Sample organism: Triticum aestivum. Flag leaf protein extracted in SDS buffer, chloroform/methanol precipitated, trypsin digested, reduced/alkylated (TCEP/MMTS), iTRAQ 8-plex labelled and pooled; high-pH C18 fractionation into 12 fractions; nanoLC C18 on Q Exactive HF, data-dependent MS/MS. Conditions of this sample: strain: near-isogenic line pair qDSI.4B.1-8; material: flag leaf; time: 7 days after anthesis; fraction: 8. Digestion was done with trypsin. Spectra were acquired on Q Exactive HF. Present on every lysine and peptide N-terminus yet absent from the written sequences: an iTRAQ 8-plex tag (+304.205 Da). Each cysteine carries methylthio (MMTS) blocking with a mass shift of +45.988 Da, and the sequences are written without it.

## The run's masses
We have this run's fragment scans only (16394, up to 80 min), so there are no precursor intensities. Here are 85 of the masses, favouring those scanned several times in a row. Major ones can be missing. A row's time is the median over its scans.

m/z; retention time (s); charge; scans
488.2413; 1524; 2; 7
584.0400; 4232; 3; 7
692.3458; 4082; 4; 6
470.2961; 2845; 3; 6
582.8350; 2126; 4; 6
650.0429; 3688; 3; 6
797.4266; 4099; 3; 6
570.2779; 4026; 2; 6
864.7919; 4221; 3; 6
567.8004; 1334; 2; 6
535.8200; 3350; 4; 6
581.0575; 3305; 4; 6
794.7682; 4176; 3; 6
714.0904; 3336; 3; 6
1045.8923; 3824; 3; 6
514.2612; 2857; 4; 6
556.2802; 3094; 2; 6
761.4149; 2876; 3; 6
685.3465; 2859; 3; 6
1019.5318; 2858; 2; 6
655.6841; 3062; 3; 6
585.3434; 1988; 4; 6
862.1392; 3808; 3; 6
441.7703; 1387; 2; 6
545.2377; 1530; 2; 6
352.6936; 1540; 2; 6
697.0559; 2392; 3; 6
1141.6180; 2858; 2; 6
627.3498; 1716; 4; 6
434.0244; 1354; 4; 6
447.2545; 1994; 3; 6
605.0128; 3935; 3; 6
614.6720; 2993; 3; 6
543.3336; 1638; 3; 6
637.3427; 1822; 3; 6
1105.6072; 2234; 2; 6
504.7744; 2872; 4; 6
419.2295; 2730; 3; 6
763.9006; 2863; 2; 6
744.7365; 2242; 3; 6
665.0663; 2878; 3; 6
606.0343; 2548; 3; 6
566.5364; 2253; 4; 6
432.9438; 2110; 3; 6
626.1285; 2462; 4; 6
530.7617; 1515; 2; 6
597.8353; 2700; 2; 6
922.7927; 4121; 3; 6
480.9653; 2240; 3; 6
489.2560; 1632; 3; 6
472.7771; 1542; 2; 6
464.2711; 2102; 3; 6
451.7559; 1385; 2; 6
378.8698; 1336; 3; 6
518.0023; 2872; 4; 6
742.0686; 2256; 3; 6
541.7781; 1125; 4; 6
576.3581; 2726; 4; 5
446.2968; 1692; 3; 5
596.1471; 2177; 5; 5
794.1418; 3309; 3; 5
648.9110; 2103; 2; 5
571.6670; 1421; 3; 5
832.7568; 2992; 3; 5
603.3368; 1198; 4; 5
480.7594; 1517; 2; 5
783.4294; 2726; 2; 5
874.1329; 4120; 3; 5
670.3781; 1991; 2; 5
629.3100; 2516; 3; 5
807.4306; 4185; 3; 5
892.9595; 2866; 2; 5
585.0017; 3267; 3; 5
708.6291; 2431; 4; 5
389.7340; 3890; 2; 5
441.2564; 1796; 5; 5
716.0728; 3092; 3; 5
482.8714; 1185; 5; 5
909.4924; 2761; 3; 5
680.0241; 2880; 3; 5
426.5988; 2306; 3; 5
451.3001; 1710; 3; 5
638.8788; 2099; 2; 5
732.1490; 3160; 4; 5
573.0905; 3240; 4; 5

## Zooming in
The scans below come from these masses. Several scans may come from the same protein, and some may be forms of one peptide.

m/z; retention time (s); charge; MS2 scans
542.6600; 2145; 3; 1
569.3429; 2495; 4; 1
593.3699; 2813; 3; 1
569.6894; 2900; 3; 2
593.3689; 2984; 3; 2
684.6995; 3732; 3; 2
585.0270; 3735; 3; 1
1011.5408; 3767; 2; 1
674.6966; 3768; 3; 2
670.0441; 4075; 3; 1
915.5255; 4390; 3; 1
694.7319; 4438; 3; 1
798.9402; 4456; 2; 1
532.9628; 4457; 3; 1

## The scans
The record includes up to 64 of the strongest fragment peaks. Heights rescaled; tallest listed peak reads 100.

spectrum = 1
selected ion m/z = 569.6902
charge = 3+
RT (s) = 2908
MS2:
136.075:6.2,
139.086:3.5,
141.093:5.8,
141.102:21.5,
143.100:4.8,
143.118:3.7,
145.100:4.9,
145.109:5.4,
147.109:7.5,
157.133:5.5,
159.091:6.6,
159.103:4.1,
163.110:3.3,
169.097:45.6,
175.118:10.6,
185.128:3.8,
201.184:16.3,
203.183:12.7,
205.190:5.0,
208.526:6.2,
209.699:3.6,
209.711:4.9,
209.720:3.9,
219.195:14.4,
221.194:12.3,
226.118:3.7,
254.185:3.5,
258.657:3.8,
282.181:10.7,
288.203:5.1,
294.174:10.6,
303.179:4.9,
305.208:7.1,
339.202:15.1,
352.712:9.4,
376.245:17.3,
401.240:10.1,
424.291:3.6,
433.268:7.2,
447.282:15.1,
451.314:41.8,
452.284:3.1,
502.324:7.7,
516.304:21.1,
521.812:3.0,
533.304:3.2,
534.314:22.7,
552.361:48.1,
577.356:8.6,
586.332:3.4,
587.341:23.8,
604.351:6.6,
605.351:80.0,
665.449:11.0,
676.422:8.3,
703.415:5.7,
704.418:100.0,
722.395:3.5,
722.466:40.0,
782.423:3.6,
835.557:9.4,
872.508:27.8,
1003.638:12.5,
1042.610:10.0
Candidates:
  AASAVPALGLTK (confidence 99%)
From: Cytosol aminopeptidase domain-containing protein (CFC21_094224, A0A9R1LMP6)
Peaks accounted for:
- internal PA-28, 141.102
- internal AL-28, 157.133
- internal PA, 169.097
- internal AL, 185.128
- internal PAL, 282.181
- tag ion, 305.208
- internal AVPA, 339.202
- b1, 376.245
- b2, 447.282
- y1, 451.314
- internal PALGL, 452.284
- y7^2, 502.324
- b3-18, 516.304
- b3, 534.314
- y2, 552.361
- a4, 577.356
- b4-18, 587.341
- b4, 605.351
- y3, 665.449
- a5, 676.422
- b5, 704.418
- y4, 722.466
- b7, 872.508
- y7, 1003.638
- b9, 1042.610

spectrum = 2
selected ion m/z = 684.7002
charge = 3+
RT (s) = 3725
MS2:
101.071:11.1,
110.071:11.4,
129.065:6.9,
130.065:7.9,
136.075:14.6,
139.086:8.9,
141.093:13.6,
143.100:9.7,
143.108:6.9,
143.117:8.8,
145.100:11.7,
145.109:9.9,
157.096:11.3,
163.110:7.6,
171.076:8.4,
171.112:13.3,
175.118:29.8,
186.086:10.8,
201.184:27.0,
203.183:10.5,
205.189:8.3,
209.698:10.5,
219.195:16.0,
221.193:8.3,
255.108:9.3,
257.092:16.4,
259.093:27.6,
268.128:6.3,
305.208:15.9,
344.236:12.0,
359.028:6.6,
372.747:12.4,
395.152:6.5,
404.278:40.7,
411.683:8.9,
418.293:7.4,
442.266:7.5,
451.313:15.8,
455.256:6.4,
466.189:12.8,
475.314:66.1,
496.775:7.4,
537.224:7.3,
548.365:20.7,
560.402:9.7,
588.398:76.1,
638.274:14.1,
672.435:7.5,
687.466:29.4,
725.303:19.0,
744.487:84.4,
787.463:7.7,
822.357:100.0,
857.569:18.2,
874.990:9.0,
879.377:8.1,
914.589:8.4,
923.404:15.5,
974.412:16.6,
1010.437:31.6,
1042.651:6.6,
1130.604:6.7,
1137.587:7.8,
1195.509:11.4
Candidates:
  VALVGLGQSTPSTAAACR (confidence 99%)
From: Cytosol aminopeptidase domain-containing protein (CFC21_094224, A0A9R1LMP6)
Peaks accounted for:
- imm Q, 101.071
- internal GL-28, 143.117
- internal VG, 157.096
- internal GL, 171.112
- y1, 175.118
- internal GQ, 186.086
- y3, 395.152
- b1, 404.278
- y8^2, 411.683
- y4, 466.189
- b2, 475.314
- y5, 537.224
- a3, 560.402
- b3, 588.398
- y6, 638.274
- b4, 687.466
- y7, 725.303
- b5, 744.487
- y8, 822.357
- b6, 857.569
- b7, 914.589
- y9, 923.404
- y10, 1010.437
- b8, 1042.651
- y12, 1195.509

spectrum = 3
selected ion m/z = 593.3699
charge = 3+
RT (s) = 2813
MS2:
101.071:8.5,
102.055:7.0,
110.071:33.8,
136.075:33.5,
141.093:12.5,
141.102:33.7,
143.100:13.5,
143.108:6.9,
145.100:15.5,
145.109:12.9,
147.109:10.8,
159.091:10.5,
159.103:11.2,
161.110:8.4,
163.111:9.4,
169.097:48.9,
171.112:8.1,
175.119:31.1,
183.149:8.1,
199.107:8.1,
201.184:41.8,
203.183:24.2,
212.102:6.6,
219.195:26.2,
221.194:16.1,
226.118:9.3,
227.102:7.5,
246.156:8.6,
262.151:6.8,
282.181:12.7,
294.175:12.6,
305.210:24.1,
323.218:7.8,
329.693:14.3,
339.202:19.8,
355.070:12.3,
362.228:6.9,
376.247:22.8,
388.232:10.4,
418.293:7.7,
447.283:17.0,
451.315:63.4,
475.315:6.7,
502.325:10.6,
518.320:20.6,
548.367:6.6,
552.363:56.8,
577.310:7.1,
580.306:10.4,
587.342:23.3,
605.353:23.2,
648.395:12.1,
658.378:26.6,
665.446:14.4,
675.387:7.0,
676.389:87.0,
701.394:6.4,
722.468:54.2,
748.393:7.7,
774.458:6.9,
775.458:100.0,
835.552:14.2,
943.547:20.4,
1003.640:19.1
Compared with scan 1, this peptide measures about 71.04 Da heavier. Shared peaks include that scan's b1, b2, y1, y2, y3, y4, y7 and y7^2. Shifted by that mass: scan 1's b3 to 605.353 (b4 here), b4 to 676.389 (b5 here), b5 to 775.458 (b6 here), b7 to 943.547 (b8 here).
Candidates:
  AAASAVPALGLTK (confidence 99%)
From: Cytosol aminopeptidase domain-containing protein (CFC21_094224, A0A9R1LMP6)
Peaks accounted for:
- internal PA-28, 141.102
- internal PA, 169.097
- internal AV, 171.112
- internal PAL, 282.181
- tag ion, 305.210
- internal AVPA, 339.202
- b1, 376.247
- b2, 447.283
- y1, 451.315
- y7^2, 502.325
- b3, 518.320
- y2, 552.363
- b4-18, 587.342
- b4, 605.353
- a5, 648.395
- b5-18, 658.378
- y3, 665.446
- b5, 676.389
- y4, 722.468
- b6, 775.458
- y5, 835.552
- b8, 943.547
- y7, 1003.640

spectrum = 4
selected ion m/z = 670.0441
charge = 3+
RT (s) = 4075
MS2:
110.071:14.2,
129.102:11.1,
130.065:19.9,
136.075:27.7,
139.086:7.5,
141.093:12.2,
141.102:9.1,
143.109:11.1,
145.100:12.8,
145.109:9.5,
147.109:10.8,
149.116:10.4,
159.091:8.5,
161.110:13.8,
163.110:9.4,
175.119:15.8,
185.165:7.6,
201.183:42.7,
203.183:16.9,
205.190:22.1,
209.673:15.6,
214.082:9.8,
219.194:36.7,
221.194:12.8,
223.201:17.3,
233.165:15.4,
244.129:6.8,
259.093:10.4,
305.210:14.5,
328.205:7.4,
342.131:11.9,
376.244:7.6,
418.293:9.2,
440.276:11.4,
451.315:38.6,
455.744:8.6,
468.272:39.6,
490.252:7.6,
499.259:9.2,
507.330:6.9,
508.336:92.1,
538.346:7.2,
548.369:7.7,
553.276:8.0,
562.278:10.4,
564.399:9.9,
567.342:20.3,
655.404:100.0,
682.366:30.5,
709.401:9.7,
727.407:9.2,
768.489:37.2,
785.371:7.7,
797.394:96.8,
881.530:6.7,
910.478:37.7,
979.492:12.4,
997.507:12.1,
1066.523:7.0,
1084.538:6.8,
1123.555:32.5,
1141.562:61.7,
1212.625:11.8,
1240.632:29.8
Candidates:
  YVN[Deamidated]DLSSGVIFGK (confidence 99%)
From: Cytosol aminopeptidase domain-containing protein (CFC21_094224, A0A9R1LMP6)
Peaks accounted for:
- imm Y, 136.075
- internal SGV, 244.129
- tag ion, 305.210
- y3^2, 328.205
- a1, 440.276
- y1, 451.315
- b1, 468.272
- y2, 508.336
- b2, 567.342
- y3, 655.404
- b3, 682.366
- y4, 768.489
- b4, 797.394
- b5, 910.478
- b6-18, 979.492
- b6, 997.507
- b7-18, 1066.523
- b7, 1084.538
- b8-18, 1123.555
- b8, 1141.562
- a9, 1212.625
- b9, 1240.632

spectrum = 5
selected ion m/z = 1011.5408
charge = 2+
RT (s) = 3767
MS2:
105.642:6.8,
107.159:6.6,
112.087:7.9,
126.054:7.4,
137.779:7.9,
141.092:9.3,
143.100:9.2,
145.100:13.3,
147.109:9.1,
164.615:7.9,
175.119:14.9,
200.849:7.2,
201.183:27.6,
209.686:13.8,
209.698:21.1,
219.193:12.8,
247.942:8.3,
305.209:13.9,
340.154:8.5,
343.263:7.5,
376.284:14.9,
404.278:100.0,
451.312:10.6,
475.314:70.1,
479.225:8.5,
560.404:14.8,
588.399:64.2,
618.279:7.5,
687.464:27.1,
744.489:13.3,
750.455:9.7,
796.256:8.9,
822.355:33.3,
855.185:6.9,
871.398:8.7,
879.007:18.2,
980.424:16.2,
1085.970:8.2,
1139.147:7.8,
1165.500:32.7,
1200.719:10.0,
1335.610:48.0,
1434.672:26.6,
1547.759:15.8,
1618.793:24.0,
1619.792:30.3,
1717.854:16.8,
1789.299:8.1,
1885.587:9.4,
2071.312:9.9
Candidates:
  VALVGLGQSAPSTAAACR (confidence 99%)
From: a variant or close relative of Cytosol aminopeptidase domain-containing protein (CFC21_094224, A0A9R1LMP6)
Peaks accounted for:
- imm R-17, 112.087
- y1, 175.119
- tag ion, 305.209
- a1, 376.284
- b1, 404.278
- b2, 475.314
- a3, 560.404
- b3, 588.399
- b4, 687.464
- b5, 744.489
- y8, 822.355
- y10, 980.424
- y12, 1165.500
- b10, 1200.719
- y14, 1335.610
- y15, 1434.672
- y16, 1547.759
- y17, 1618.793
- y17+i, 1619.792

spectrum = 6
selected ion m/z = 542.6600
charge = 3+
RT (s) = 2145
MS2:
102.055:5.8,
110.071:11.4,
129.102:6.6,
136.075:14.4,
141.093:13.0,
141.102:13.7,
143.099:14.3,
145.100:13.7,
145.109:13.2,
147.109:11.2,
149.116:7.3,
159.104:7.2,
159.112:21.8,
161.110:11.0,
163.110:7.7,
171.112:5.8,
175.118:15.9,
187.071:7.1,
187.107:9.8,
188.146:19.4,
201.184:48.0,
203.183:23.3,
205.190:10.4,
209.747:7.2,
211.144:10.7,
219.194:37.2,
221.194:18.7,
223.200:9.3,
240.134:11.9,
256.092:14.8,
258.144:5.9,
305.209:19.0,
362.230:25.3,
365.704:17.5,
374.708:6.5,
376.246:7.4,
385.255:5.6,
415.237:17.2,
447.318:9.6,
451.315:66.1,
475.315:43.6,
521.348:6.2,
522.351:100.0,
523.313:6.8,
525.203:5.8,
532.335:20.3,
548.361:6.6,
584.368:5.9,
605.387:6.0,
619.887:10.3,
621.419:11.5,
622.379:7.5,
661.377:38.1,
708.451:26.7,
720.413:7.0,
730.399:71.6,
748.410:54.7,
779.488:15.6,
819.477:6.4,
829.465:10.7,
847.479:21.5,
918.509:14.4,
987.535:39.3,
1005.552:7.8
Candidates:
  GIGESVASVAK (confidence 99%)
From: Cytosol aminopeptidase domain-containing protein (CFC21_094224, A0A9R1LMP6)
Peaks accounted for:
- imm E, 102.055
- internal SV-28, 159.112
- internal IG, 171.112
- internal GE, 187.071
- internal SV, 187.107
- internal SVA-18, 240.134
- internal SVA, 258.144
- tag ion, 305.209
- b1, 362.230
- a2, 447.318
- y1, 451.315
- b2, 475.315
- y2, 522.351
- b3, 532.335
- y3, 621.419
- b4, 661.377
- y4, 708.451
- a5, 720.413
- b5-18, 730.399
- b5, 748.410
- y5, 779.488
- a6, 819.477
- b6-18, 829.465
- b6, 847.479
- b7, 918.509
- b8-18, 987.535
- b8, 1005.552

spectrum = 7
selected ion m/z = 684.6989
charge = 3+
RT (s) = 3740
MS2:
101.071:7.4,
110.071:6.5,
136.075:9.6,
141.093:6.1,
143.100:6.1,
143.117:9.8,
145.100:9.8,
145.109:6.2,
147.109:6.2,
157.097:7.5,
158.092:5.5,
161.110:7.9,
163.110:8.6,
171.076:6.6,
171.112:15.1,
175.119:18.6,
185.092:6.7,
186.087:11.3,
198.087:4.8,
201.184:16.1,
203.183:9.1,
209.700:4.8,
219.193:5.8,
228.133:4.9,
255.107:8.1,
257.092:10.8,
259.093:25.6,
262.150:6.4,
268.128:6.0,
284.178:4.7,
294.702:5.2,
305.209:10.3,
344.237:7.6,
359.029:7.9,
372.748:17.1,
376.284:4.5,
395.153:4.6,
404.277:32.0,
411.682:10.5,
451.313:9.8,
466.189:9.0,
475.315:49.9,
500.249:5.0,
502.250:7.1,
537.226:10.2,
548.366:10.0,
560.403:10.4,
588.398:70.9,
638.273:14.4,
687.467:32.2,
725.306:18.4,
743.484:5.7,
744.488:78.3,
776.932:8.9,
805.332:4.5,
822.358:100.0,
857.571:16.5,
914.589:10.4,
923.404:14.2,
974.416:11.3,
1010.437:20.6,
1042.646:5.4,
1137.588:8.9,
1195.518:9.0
Same precursor as scan 2 and at about the same time. Recurring here: that scan's y5, y6, y7, y8, y8^2, y9, y10 and y12.
Candidates:
  VALVGLGQSTPSTAAACR (confidence 99%)
From: Cytosol aminopeptidase domain-containing protein (CFC21_094224, A0A9R1LMP6)
Peaks accounted for:
- imm Q, 101.071
- internal GL-28, 143.117
- internal VG, 157.097
- y1-17, 158.092
- internal GL, 171.112
- y1, 175.119
- internal PS, 185.092
- internal GQ, 186.087
- internal GLG, 228.133
- a1, 376.284
- y3, 395.153
- b1, 404.277
- y8^2, 411.682
- y4, 466.189
- b2, 475.315
- y5, 537.226
- a3, 560.403
- b3, 588.398
- y6, 638.273
- b4, 687.467
- y7, 725.306
- b5, 744.488
- y8-17, 805.332
- y8, 822.358
- b6, 857.571
- b7, 914.589
- y9, 923.404
- y10, 1010.437
- b8, 1042.646
- y12, 1195.518

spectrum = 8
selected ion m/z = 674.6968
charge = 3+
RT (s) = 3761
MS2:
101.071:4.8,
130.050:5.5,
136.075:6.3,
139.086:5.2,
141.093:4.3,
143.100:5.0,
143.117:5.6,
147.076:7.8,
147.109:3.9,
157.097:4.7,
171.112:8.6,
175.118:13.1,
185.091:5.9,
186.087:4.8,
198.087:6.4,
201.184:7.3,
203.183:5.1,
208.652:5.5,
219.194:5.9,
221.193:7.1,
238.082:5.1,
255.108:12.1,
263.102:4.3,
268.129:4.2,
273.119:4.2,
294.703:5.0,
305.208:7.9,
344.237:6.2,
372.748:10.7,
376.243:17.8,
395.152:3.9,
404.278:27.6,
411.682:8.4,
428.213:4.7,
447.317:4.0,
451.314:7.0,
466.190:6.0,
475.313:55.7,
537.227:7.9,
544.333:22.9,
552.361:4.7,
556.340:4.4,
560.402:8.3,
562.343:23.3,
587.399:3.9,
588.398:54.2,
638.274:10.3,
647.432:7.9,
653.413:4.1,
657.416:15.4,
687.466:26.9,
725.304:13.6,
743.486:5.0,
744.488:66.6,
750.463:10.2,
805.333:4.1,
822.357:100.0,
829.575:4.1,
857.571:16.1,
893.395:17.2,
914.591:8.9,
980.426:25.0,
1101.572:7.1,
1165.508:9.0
Same neutral mass as scan 5, in a different charge state and at about the same time. Recurring here: that scan's b2, b3, b4, b5, y1, y8, y10 and y12.
Candidates:
  VALVGLGQSAPSTAAACR (confidence 99%)
From: a variant or close relative of Cytosol aminopeptidase domain-containing protein (CFC21_094224, A0A9R1LMP6)
Peaks accounted for:
- imm Q, 101.071
- internal GL-28, 143.117
- internal VG, 157.097
- internal GL, 171.112
- y1, 175.118
- internal PS, 185.091
- internal GQ, 186.087
- internal GQS-18, 255.108
- internal GQS, 273.119
- y3, 395.152
- b1, 404.278
- y8^2, 411.682
- internal PSTAA, 428.213
- a2, 447.317
- y4, 466.190
- b2, 475.313
- y5, 537.227
- a3, 560.402
- b3, 588.398
- y6, 638.274
- b4, 687.466
- y7, 725.304
- b5, 744.488
- y8-17, 805.333
- y8, 822.357
- a6, 829.575
- b6, 857.571
- y9, 893.395
- b7, 914.591
- y10, 980.426
- y12, 1165.508

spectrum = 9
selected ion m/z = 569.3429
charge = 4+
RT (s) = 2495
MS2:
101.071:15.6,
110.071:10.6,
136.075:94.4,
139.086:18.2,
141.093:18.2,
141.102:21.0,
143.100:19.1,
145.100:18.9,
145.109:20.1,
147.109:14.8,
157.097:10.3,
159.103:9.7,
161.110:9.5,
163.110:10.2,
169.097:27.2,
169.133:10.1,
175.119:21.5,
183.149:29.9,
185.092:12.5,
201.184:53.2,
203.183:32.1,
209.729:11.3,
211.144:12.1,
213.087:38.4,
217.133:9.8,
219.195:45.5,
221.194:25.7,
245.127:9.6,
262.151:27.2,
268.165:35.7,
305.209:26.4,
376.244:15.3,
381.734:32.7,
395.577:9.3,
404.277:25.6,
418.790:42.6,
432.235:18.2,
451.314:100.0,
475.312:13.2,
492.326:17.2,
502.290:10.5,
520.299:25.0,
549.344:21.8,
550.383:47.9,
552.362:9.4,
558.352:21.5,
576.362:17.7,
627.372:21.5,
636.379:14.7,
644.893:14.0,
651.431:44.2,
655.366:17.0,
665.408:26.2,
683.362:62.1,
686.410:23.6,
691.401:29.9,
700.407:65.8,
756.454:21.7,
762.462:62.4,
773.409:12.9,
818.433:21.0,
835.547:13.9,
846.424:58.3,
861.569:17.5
Candidates:
  VKFNSSQIPDVK (confidence 99%)
From: NAD(P)H-quinone oxidoreductase subunit M, chloroplastic (LOC123189930, A0A3B6B2F6)
Peaks accounted for:
- imm Q, 101.071
- tag ion, 305.209
- y4^2, 381.734
- b1, 404.277
- b2^2, 418.790
- y1, 451.314
- b3^2, 492.326
- b4^2, 549.344
- y2, 550.383
- b6-18^2, 627.372
- b6^2, 636.379
- y3, 665.408
- b7-18^2, 691.401
- b7^2, 700.407
- y4, 762.462
Likely co-fragmented peptide: GGTYYPITVK, 3+, precursor 569.67. Ions: b3 520.299, y3 651.431, b4 683.362, b5 846.424, y5 861.569

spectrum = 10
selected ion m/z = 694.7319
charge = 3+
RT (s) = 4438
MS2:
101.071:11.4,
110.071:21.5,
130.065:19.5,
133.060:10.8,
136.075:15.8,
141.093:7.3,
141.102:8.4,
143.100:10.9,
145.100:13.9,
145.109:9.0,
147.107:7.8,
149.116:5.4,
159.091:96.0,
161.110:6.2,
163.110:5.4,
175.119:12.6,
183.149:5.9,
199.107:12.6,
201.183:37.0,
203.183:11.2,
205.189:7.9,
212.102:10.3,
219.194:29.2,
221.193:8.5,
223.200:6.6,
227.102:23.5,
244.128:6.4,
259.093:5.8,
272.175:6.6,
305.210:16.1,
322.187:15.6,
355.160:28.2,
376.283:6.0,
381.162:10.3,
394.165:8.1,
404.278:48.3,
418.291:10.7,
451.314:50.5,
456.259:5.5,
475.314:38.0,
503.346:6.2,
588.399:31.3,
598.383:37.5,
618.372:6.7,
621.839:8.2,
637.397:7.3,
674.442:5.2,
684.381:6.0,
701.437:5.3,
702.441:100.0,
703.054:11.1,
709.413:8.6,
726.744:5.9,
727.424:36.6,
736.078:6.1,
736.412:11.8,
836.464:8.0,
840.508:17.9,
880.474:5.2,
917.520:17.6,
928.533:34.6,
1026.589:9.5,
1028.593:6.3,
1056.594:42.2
Candidates:
  VALNPEQWLEFK (confidence 99%)
From: NADH-cytochrome b5 reductase (CFC21_034561, A0A9R1JLM5)
Peaks accounted for:
- imm Q, 101.071
- imm W, 159.091
- internal PE-28, 199.107
- internal NP, 212.102
- internal PE, 227.102
- tag ion, 305.210
- internal PEQ, 355.160
- a1, 376.283
- b1, 404.278
- y1, 451.314
- b2, 475.314
- b3, 588.399
- y2, 598.383
- a4, 674.442
- b4, 702.441
- y3-18, 709.413
- y3, 727.424
- y4, 840.508
- b6, 928.533
- y5, 1026.589
- a7, 1028.593
- b7, 1056.594

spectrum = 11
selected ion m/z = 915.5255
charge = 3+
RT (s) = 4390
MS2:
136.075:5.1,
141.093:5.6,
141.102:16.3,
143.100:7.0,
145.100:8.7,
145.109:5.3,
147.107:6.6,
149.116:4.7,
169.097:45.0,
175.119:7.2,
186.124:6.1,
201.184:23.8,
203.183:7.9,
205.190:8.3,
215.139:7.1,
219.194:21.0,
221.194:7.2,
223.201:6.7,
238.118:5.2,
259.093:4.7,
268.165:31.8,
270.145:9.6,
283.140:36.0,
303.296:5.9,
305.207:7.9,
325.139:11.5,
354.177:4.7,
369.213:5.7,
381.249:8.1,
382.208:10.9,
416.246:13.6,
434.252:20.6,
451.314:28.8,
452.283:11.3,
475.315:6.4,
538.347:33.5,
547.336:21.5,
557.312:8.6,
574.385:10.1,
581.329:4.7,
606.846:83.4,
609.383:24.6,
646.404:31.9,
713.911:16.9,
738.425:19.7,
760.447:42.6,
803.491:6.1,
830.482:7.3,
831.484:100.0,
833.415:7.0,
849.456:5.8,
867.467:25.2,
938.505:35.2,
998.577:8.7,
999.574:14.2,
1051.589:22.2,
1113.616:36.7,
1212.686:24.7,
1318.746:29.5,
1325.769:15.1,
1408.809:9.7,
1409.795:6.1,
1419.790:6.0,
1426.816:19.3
Candidates:
  ELVNAPANVLTPAVLAEEASK (confidence 99%)
From: Cytosol aminopeptidase domain-containing protein (CFC21_094224, A0A9R1LMP6)
Peaks accounted for:
- internal AP-28, 141.102
- internal AP, 169.097
- internal LT, 215.139
- internal EE, 259.093
- internal PAV, 268.165
- internal TPA, 270.145
- internal NAP, 283.140
- internal NAPA, 354.177
- internal TPAV, 369.213
- internal PAVL, 381.249
- internal VNAP, 382.208
- b1, 434.252
- y1, 451.314
- internal PAVLA, 452.283
- y2, 538.347
- b2, 547.336
- internal PAVLAE, 581.329
- y3, 609.383
- b3, 646.404
- y4, 738.425
- b4, 760.447
- a5, 803.491
- b5, 831.484
- y5-18, 849.456
- y5, 867.467
- y6, 938.505
- b7, 999.574
- y7, 1051.589
- b8, 1113.616
- b9, 1212.686
- y10, 1318.746
- b10, 1325.769
- b11-18, 1408.809
- b11-17, 1409.795
- y11, 1419.790
- b11, 1426.816

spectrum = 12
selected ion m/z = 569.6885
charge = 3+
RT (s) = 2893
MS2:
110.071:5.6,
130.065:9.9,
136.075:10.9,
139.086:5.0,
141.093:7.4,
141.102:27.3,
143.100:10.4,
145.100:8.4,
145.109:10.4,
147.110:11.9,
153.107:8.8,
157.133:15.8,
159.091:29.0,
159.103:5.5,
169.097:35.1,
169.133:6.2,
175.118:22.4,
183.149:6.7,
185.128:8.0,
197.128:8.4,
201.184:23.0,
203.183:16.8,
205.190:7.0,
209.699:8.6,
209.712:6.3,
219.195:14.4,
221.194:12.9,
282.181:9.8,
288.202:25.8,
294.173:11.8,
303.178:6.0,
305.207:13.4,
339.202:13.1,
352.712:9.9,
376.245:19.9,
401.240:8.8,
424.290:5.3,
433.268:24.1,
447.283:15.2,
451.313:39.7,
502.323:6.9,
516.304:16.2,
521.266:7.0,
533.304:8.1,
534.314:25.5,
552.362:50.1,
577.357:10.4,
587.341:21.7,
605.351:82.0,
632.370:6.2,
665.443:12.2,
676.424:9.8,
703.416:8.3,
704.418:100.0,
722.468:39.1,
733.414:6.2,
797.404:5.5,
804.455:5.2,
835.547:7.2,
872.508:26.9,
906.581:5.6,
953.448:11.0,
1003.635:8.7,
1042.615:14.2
Same precursor as scan 1 and at about the same time. The peaks in common include that scan's b7, b9, y1, y2, y3, y4, y7 and y7^2.
Candidates:
  AASAVPALGLTK (confidence 99%)
From: Cytosol aminopeptidase domain-containing protein (CFC21_094224, A0A9R1LMP6)
Peaks accounted for:
- internal PA-28, 141.102
- internal AL-28, 157.133
- internal PA, 169.097
- internal VP-28, 169.133
- internal AL, 185.128
- internal VP, 197.128
- internal PAL, 282.181
- tag ion, 305.207
- internal AVPA, 339.202
- b1, 376.245
- b2, 447.283
- y1, 451.313
- y7^2, 502.323
- b3-18, 516.304
- b3, 534.314
- y2, 552.362
- a4, 577.357
- b4-18, 587.341
- b4, 605.351
- y3, 665.443
- a5, 676.424
- b5, 704.418
- y4, 722.468
- y5, 835.547
- b7, 872.508
- y6, 906.581
- y7, 1003.635
- b9, 1042.615

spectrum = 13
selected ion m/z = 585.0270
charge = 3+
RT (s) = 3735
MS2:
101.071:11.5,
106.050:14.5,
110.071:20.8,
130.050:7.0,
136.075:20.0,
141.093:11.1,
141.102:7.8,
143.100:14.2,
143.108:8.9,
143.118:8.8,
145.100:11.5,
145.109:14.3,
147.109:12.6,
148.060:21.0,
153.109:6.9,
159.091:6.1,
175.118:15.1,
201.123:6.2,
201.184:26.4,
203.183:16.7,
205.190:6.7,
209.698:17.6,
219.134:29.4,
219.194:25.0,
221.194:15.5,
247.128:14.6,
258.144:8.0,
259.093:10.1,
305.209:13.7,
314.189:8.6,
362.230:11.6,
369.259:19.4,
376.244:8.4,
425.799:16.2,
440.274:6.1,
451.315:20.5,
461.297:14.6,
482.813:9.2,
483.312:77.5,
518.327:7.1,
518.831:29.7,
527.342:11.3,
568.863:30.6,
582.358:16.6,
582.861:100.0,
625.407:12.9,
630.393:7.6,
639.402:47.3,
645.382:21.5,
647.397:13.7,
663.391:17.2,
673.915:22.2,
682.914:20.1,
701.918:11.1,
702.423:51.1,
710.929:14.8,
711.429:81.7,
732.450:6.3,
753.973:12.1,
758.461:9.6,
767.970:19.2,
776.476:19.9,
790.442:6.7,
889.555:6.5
Candidates:
  KLDAQLSGLLS (confidence 99%)
From: Cytosol aminopeptidase domain-containing protein (CFC21_094224, A0A9R1LMP6)
Peaks accounted for:
- imm Q, 101.071
- y1, 106.050
- y2-18, 201.123
- y2, 219.134
- internal LSG, 258.144
- tag ion, 305.209
- b1^2, 369.259
- b2^2, 425.799
- b3^2, 483.312
- b4^2, 518.831
- b5^2, 582.861
- b6-18^2, 630.393
- b6^2, 639.402
- b7-18^2, 673.915
- b7^2, 682.914
- b8-18^2, 702.423
- b8^2, 711.429
- b9^2, 767.970

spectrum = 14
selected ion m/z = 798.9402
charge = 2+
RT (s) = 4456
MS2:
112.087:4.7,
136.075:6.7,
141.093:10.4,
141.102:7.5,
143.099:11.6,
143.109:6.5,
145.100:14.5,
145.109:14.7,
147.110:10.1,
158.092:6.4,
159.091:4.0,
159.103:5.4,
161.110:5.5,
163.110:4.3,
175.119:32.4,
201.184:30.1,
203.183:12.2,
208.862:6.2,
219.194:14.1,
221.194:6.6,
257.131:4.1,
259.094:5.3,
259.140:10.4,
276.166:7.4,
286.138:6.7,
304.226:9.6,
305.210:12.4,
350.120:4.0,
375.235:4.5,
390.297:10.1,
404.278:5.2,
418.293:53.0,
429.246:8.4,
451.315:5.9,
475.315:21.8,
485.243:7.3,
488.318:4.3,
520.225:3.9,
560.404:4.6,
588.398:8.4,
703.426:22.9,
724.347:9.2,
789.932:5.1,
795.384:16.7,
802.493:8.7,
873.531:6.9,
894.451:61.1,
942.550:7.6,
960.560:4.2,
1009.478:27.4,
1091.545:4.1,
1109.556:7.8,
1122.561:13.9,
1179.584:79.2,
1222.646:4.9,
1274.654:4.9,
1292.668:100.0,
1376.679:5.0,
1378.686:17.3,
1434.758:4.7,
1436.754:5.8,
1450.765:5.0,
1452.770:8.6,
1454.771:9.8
Candidates:
  LGLDVASCLVTR (confidence 99%)
From: NADH-cytochrome b5 reductase (CFC21_034561, A0A9R1JLM5)
Peaks accounted for:
- imm R-17, 112.087
- y1-17, 158.092
- y1, 175.119
- y2-17, 259.140
- y2, 276.166
- internal GLD, 286.138
- tag ion, 305.210
- internal SCL, 350.120
- y3, 375.235
- a1, 390.297
- b1, 418.293
- b2, 475.315
- y4, 488.318
- a3, 560.404
- b3, 588.398
- b4, 703.426
- y6, 724.347
- precursor-18^2, 789.932
- y7, 795.384
- b5, 802.493
- b6, 873.531
- y8, 894.451
- b7-18, 942.550
- b7, 960.560
- y9, 1009.478
- b8-18, 1091.545
- b8, 1109.556
- y10, 1122.561
- y11, 1179.584
- b9, 1222.646

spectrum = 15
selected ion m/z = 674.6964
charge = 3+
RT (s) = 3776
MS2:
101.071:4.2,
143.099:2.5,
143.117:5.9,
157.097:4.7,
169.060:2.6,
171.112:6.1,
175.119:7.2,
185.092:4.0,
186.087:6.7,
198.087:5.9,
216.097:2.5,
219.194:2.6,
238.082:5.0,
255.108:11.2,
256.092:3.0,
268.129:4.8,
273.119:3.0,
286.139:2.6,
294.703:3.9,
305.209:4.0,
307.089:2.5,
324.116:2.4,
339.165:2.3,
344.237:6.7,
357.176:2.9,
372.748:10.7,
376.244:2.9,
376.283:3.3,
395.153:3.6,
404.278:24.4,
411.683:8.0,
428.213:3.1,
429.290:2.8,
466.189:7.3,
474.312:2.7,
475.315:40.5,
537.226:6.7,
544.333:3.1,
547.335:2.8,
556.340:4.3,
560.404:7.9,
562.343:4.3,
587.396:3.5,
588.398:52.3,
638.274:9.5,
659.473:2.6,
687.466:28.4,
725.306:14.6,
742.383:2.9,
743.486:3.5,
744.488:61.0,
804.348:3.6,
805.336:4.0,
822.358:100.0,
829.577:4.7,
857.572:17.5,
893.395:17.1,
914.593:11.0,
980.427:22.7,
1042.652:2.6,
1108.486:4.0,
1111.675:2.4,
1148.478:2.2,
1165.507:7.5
Same neutral mass as scan 5, in a different charge state and at about the same time. Recurring here: scan 5's b2, b3, b4, b5, y1, y8, y10 and y12.
Candidates:
  VALVGLGQSAPSTAAACR (confidence 99%)
From: a variant or close relative of Cytosol aminopeptidase domain-containing protein (CFC21_094224, A0A9R1LMP6)
Peaks accounted for:
- imm Q, 101.071
- internal GL-28, 143.117
- internal VG, 157.097
- internal GL, 171.112
- y1, 175.119
- internal PS, 185.092
- internal GQ, 186.087
- internal QS-18, 198.087
- internal QS, 216.097
- internal GQS-18, 255.108
- internal PST-18, 268.129
- internal GQS, 273.119
- internal PST, 286.139
- y2-17, 307.089
- y2, 324.116
- internal APST, 357.176
- a1, 376.283
- y3, 395.153
- b1, 404.278
- y8^2, 411.683
- internal PSTAA, 428.213
- y4, 466.189
- b2, 475.315
- y5, 537.226
- a3, 560.404
- b3, 588.398
- y6, 638.274
- a4, 659.473
- b4, 687.466
- y7, 725.306
- b5, 744.488
- y8-18, 804.348
- y8-17, 805.336
- y8, 822.358
- a6, 829.577
- b6, 857.572
- y9, 893.395
- b7, 914.593
- y10, 980.427
- b8, 1042.652
- y11, 1108.486
- b9-18, 1111.675
- y12-17, 1148.478
- y12, 1165.507

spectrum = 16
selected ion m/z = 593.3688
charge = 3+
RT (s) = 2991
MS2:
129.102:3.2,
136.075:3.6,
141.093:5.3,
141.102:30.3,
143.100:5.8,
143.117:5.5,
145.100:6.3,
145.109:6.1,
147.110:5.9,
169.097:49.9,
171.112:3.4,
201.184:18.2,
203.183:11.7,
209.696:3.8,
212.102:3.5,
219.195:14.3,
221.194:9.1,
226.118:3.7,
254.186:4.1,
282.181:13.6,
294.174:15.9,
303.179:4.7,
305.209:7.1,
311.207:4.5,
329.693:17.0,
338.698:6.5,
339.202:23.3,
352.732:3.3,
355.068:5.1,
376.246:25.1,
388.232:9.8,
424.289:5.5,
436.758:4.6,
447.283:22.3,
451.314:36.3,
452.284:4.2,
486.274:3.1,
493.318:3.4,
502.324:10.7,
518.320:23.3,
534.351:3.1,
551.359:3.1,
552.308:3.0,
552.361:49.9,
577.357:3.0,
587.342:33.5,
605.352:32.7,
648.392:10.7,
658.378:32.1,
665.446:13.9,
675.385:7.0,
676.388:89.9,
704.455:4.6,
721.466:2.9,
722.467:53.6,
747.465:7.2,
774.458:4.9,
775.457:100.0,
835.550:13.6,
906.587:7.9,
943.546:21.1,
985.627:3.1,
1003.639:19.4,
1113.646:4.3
The same precursor as scan 3, but 3 min later. Shared peaks include that scan's b8, y1, y2, y3, y4, y5, y7 and y7^2.
Candidates:
  AAASAVPALGLTK (confidence 99%)
From: Cytosol aminopeptidase domain-containing protein (CFC21_094224, A0A9R1LMP6)
Peaks accounted for:
- internal PA-28, 141.102
- internal AV-28, 143.117
- internal PA, 169.097
- internal AV, 171.112
- internal PAL, 282.181
- tag ion, 305.209
- internal AVPA, 339.202
- y4-18^2, 352.732
- b1, 376.246
- b2, 447.283
- y1, 451.314
- internal PALGL, 452.284
- y7-18^2, 493.318
- y7^2, 502.324
- b3, 518.320
- y2-18, 534.351
- y2, 552.361
- a4, 577.357
- b4-18, 587.342
- b4, 605.352
- a5, 648.392
- b5-18, 658.378
- y3, 665.446
- b5, 676.388
- y4-18, 704.455
- y4, 722.467
- a6, 747.465
- b6, 775.457
- y5, 835.550
- y6, 906.587
- b8, 943.546
- y7-18, 985.627
- y7, 1003.639
- b10, 1113.646

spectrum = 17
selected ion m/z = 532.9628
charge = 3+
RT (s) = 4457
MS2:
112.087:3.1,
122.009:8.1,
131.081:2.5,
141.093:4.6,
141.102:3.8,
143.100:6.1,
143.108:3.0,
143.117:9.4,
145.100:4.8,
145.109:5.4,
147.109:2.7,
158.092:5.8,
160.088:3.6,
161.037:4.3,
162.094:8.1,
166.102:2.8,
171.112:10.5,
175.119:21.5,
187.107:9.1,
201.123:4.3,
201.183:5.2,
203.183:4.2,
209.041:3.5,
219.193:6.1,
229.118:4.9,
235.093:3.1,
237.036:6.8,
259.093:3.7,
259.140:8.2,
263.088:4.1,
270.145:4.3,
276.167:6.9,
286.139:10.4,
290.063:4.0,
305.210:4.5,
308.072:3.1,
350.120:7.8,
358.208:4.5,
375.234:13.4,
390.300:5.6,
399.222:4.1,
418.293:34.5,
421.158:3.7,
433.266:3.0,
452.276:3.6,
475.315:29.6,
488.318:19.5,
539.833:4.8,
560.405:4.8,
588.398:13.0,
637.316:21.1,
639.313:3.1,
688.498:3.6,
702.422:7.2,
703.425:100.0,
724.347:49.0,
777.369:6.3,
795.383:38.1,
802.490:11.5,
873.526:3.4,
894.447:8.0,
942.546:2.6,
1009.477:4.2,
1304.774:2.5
Same neutral mass as scan 14, at another charge and at about the same time. The peaks in common include that scan's y1, y2, y3, y4, y6, y7, y8 and y9.
Candidates:
  LGLDVASCLVTR (confidence 99%)
From: NADH-cytochrome b5 reductase (CFC21_034561, A0A9R1JLM5)
Peaks accounted for:
- imm R-17, 112.087
- internal GL-28, 143.117
- y1-17, 158.092
- internal GL, 171.112
- y1, 175.119
- internal VT, 201.123
- internal SC-28, 209.041
- internal LD, 229.118
- internal CL-28, 235.093
- internal SC, 237.036
- y2-17, 259.140
- internal CL, 263.088
- y2, 276.167
- internal GLD, 286.139
- internal ASC-18, 290.063
- tag ion, 305.210
- internal ASC, 308.072
- internal SCL, 350.120
- y3-17, 358.208
- y3, 375.234
- a1, 390.300
- internal LDVA, 399.222
- b1, 418.293
- internal ASCL, 421.158
- b2, 475.315
- y4, 488.318
- a3, 560.405
- b3, 588.398
- y5, 637.316
- b4, 703.425
- y6, 724.347
- y7-18, 777.369
- y7, 795.383
- b5, 802.490
- b6, 873.526
- y8, 894.447
- b7-18, 942.546
- y9, 1009.477

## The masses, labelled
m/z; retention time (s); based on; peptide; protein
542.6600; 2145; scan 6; GIGESVASVAK; Cytosol aminopeptidase domain-containing protein (A0A9R1LMP6)
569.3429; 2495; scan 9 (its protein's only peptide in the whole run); VKFNSSQIPDVK; NAD(P)H-quinone oxidoreductase subunit M, chloroplastic (A0A3B6B2F6) (rests on one peptide)
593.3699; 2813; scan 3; AAASAVPALGLTK; Cytosol aminopeptidase domain-containing protein (A0A9R1LMP6)
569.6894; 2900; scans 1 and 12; AASAVPALGLTK; Cytosol aminopeptidase domain-containing protein (A0A9R1LMP6)
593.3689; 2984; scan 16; AAASAVPALGLTK; Cytosol aminopeptidase domain-containing protein (A0A9R1LMP6)
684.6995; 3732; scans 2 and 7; VALVGLGQSTPSTAAACR; Cytosol aminopeptidase domain-containing protein (A0A9R1LMP6)
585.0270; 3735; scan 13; KLDAQLSGLLS; Cytosol aminopeptidase domain-containing protein (A0A9R1LMP6)
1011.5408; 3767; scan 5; VALVGLGQSAPSTAAACR; a variant or close relative of Cytosol aminopeptidase domain-containing protein (A0A9R1LMP6)
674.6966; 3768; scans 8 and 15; VALVGLGQSAPSTAAACR; a variant or close relative of Cytosol aminopeptidase domain-containing protein (A0A9R1LMP6)
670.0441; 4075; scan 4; YVN[Deamidated]DLSSGVIFGK; Cytosol aminopeptidase domain-containing protein (A0A9R1LMP6)
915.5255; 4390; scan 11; ELVNAPANVLTPAVLAEEASK; Cytosol aminopeptidase domain-containing protein (A0A9R1LMP6)
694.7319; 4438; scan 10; VALNPEQWLEFK; NADH-cytochrome b5 reductase (A0A9R1JLM5)
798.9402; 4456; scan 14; LGLDVASCLVTR; NADH-cytochrome b5 reductase (A0A9R1JLM5)
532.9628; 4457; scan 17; LGLDVASCLVTR; NADH-cytochrome b5 reductase (A0A9R1JLM5)

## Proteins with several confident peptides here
- Scans 1, 2, 3, 4, 5, 6, 7, 8, 11, 12, 13, 15 and 16: 8 peptides of Cytosol aminopeptidase domain-containing protein (CFC21_094224, A0A9R1LMP6) or of its close relatives.
- Scans 10, 14 and 17: 2 peptides of NADH-cytochrome b5 reductase (CFC21_034561, A0A9R1JLM5). These scans cover residues 53-64 and 88-99 of its 310 residues.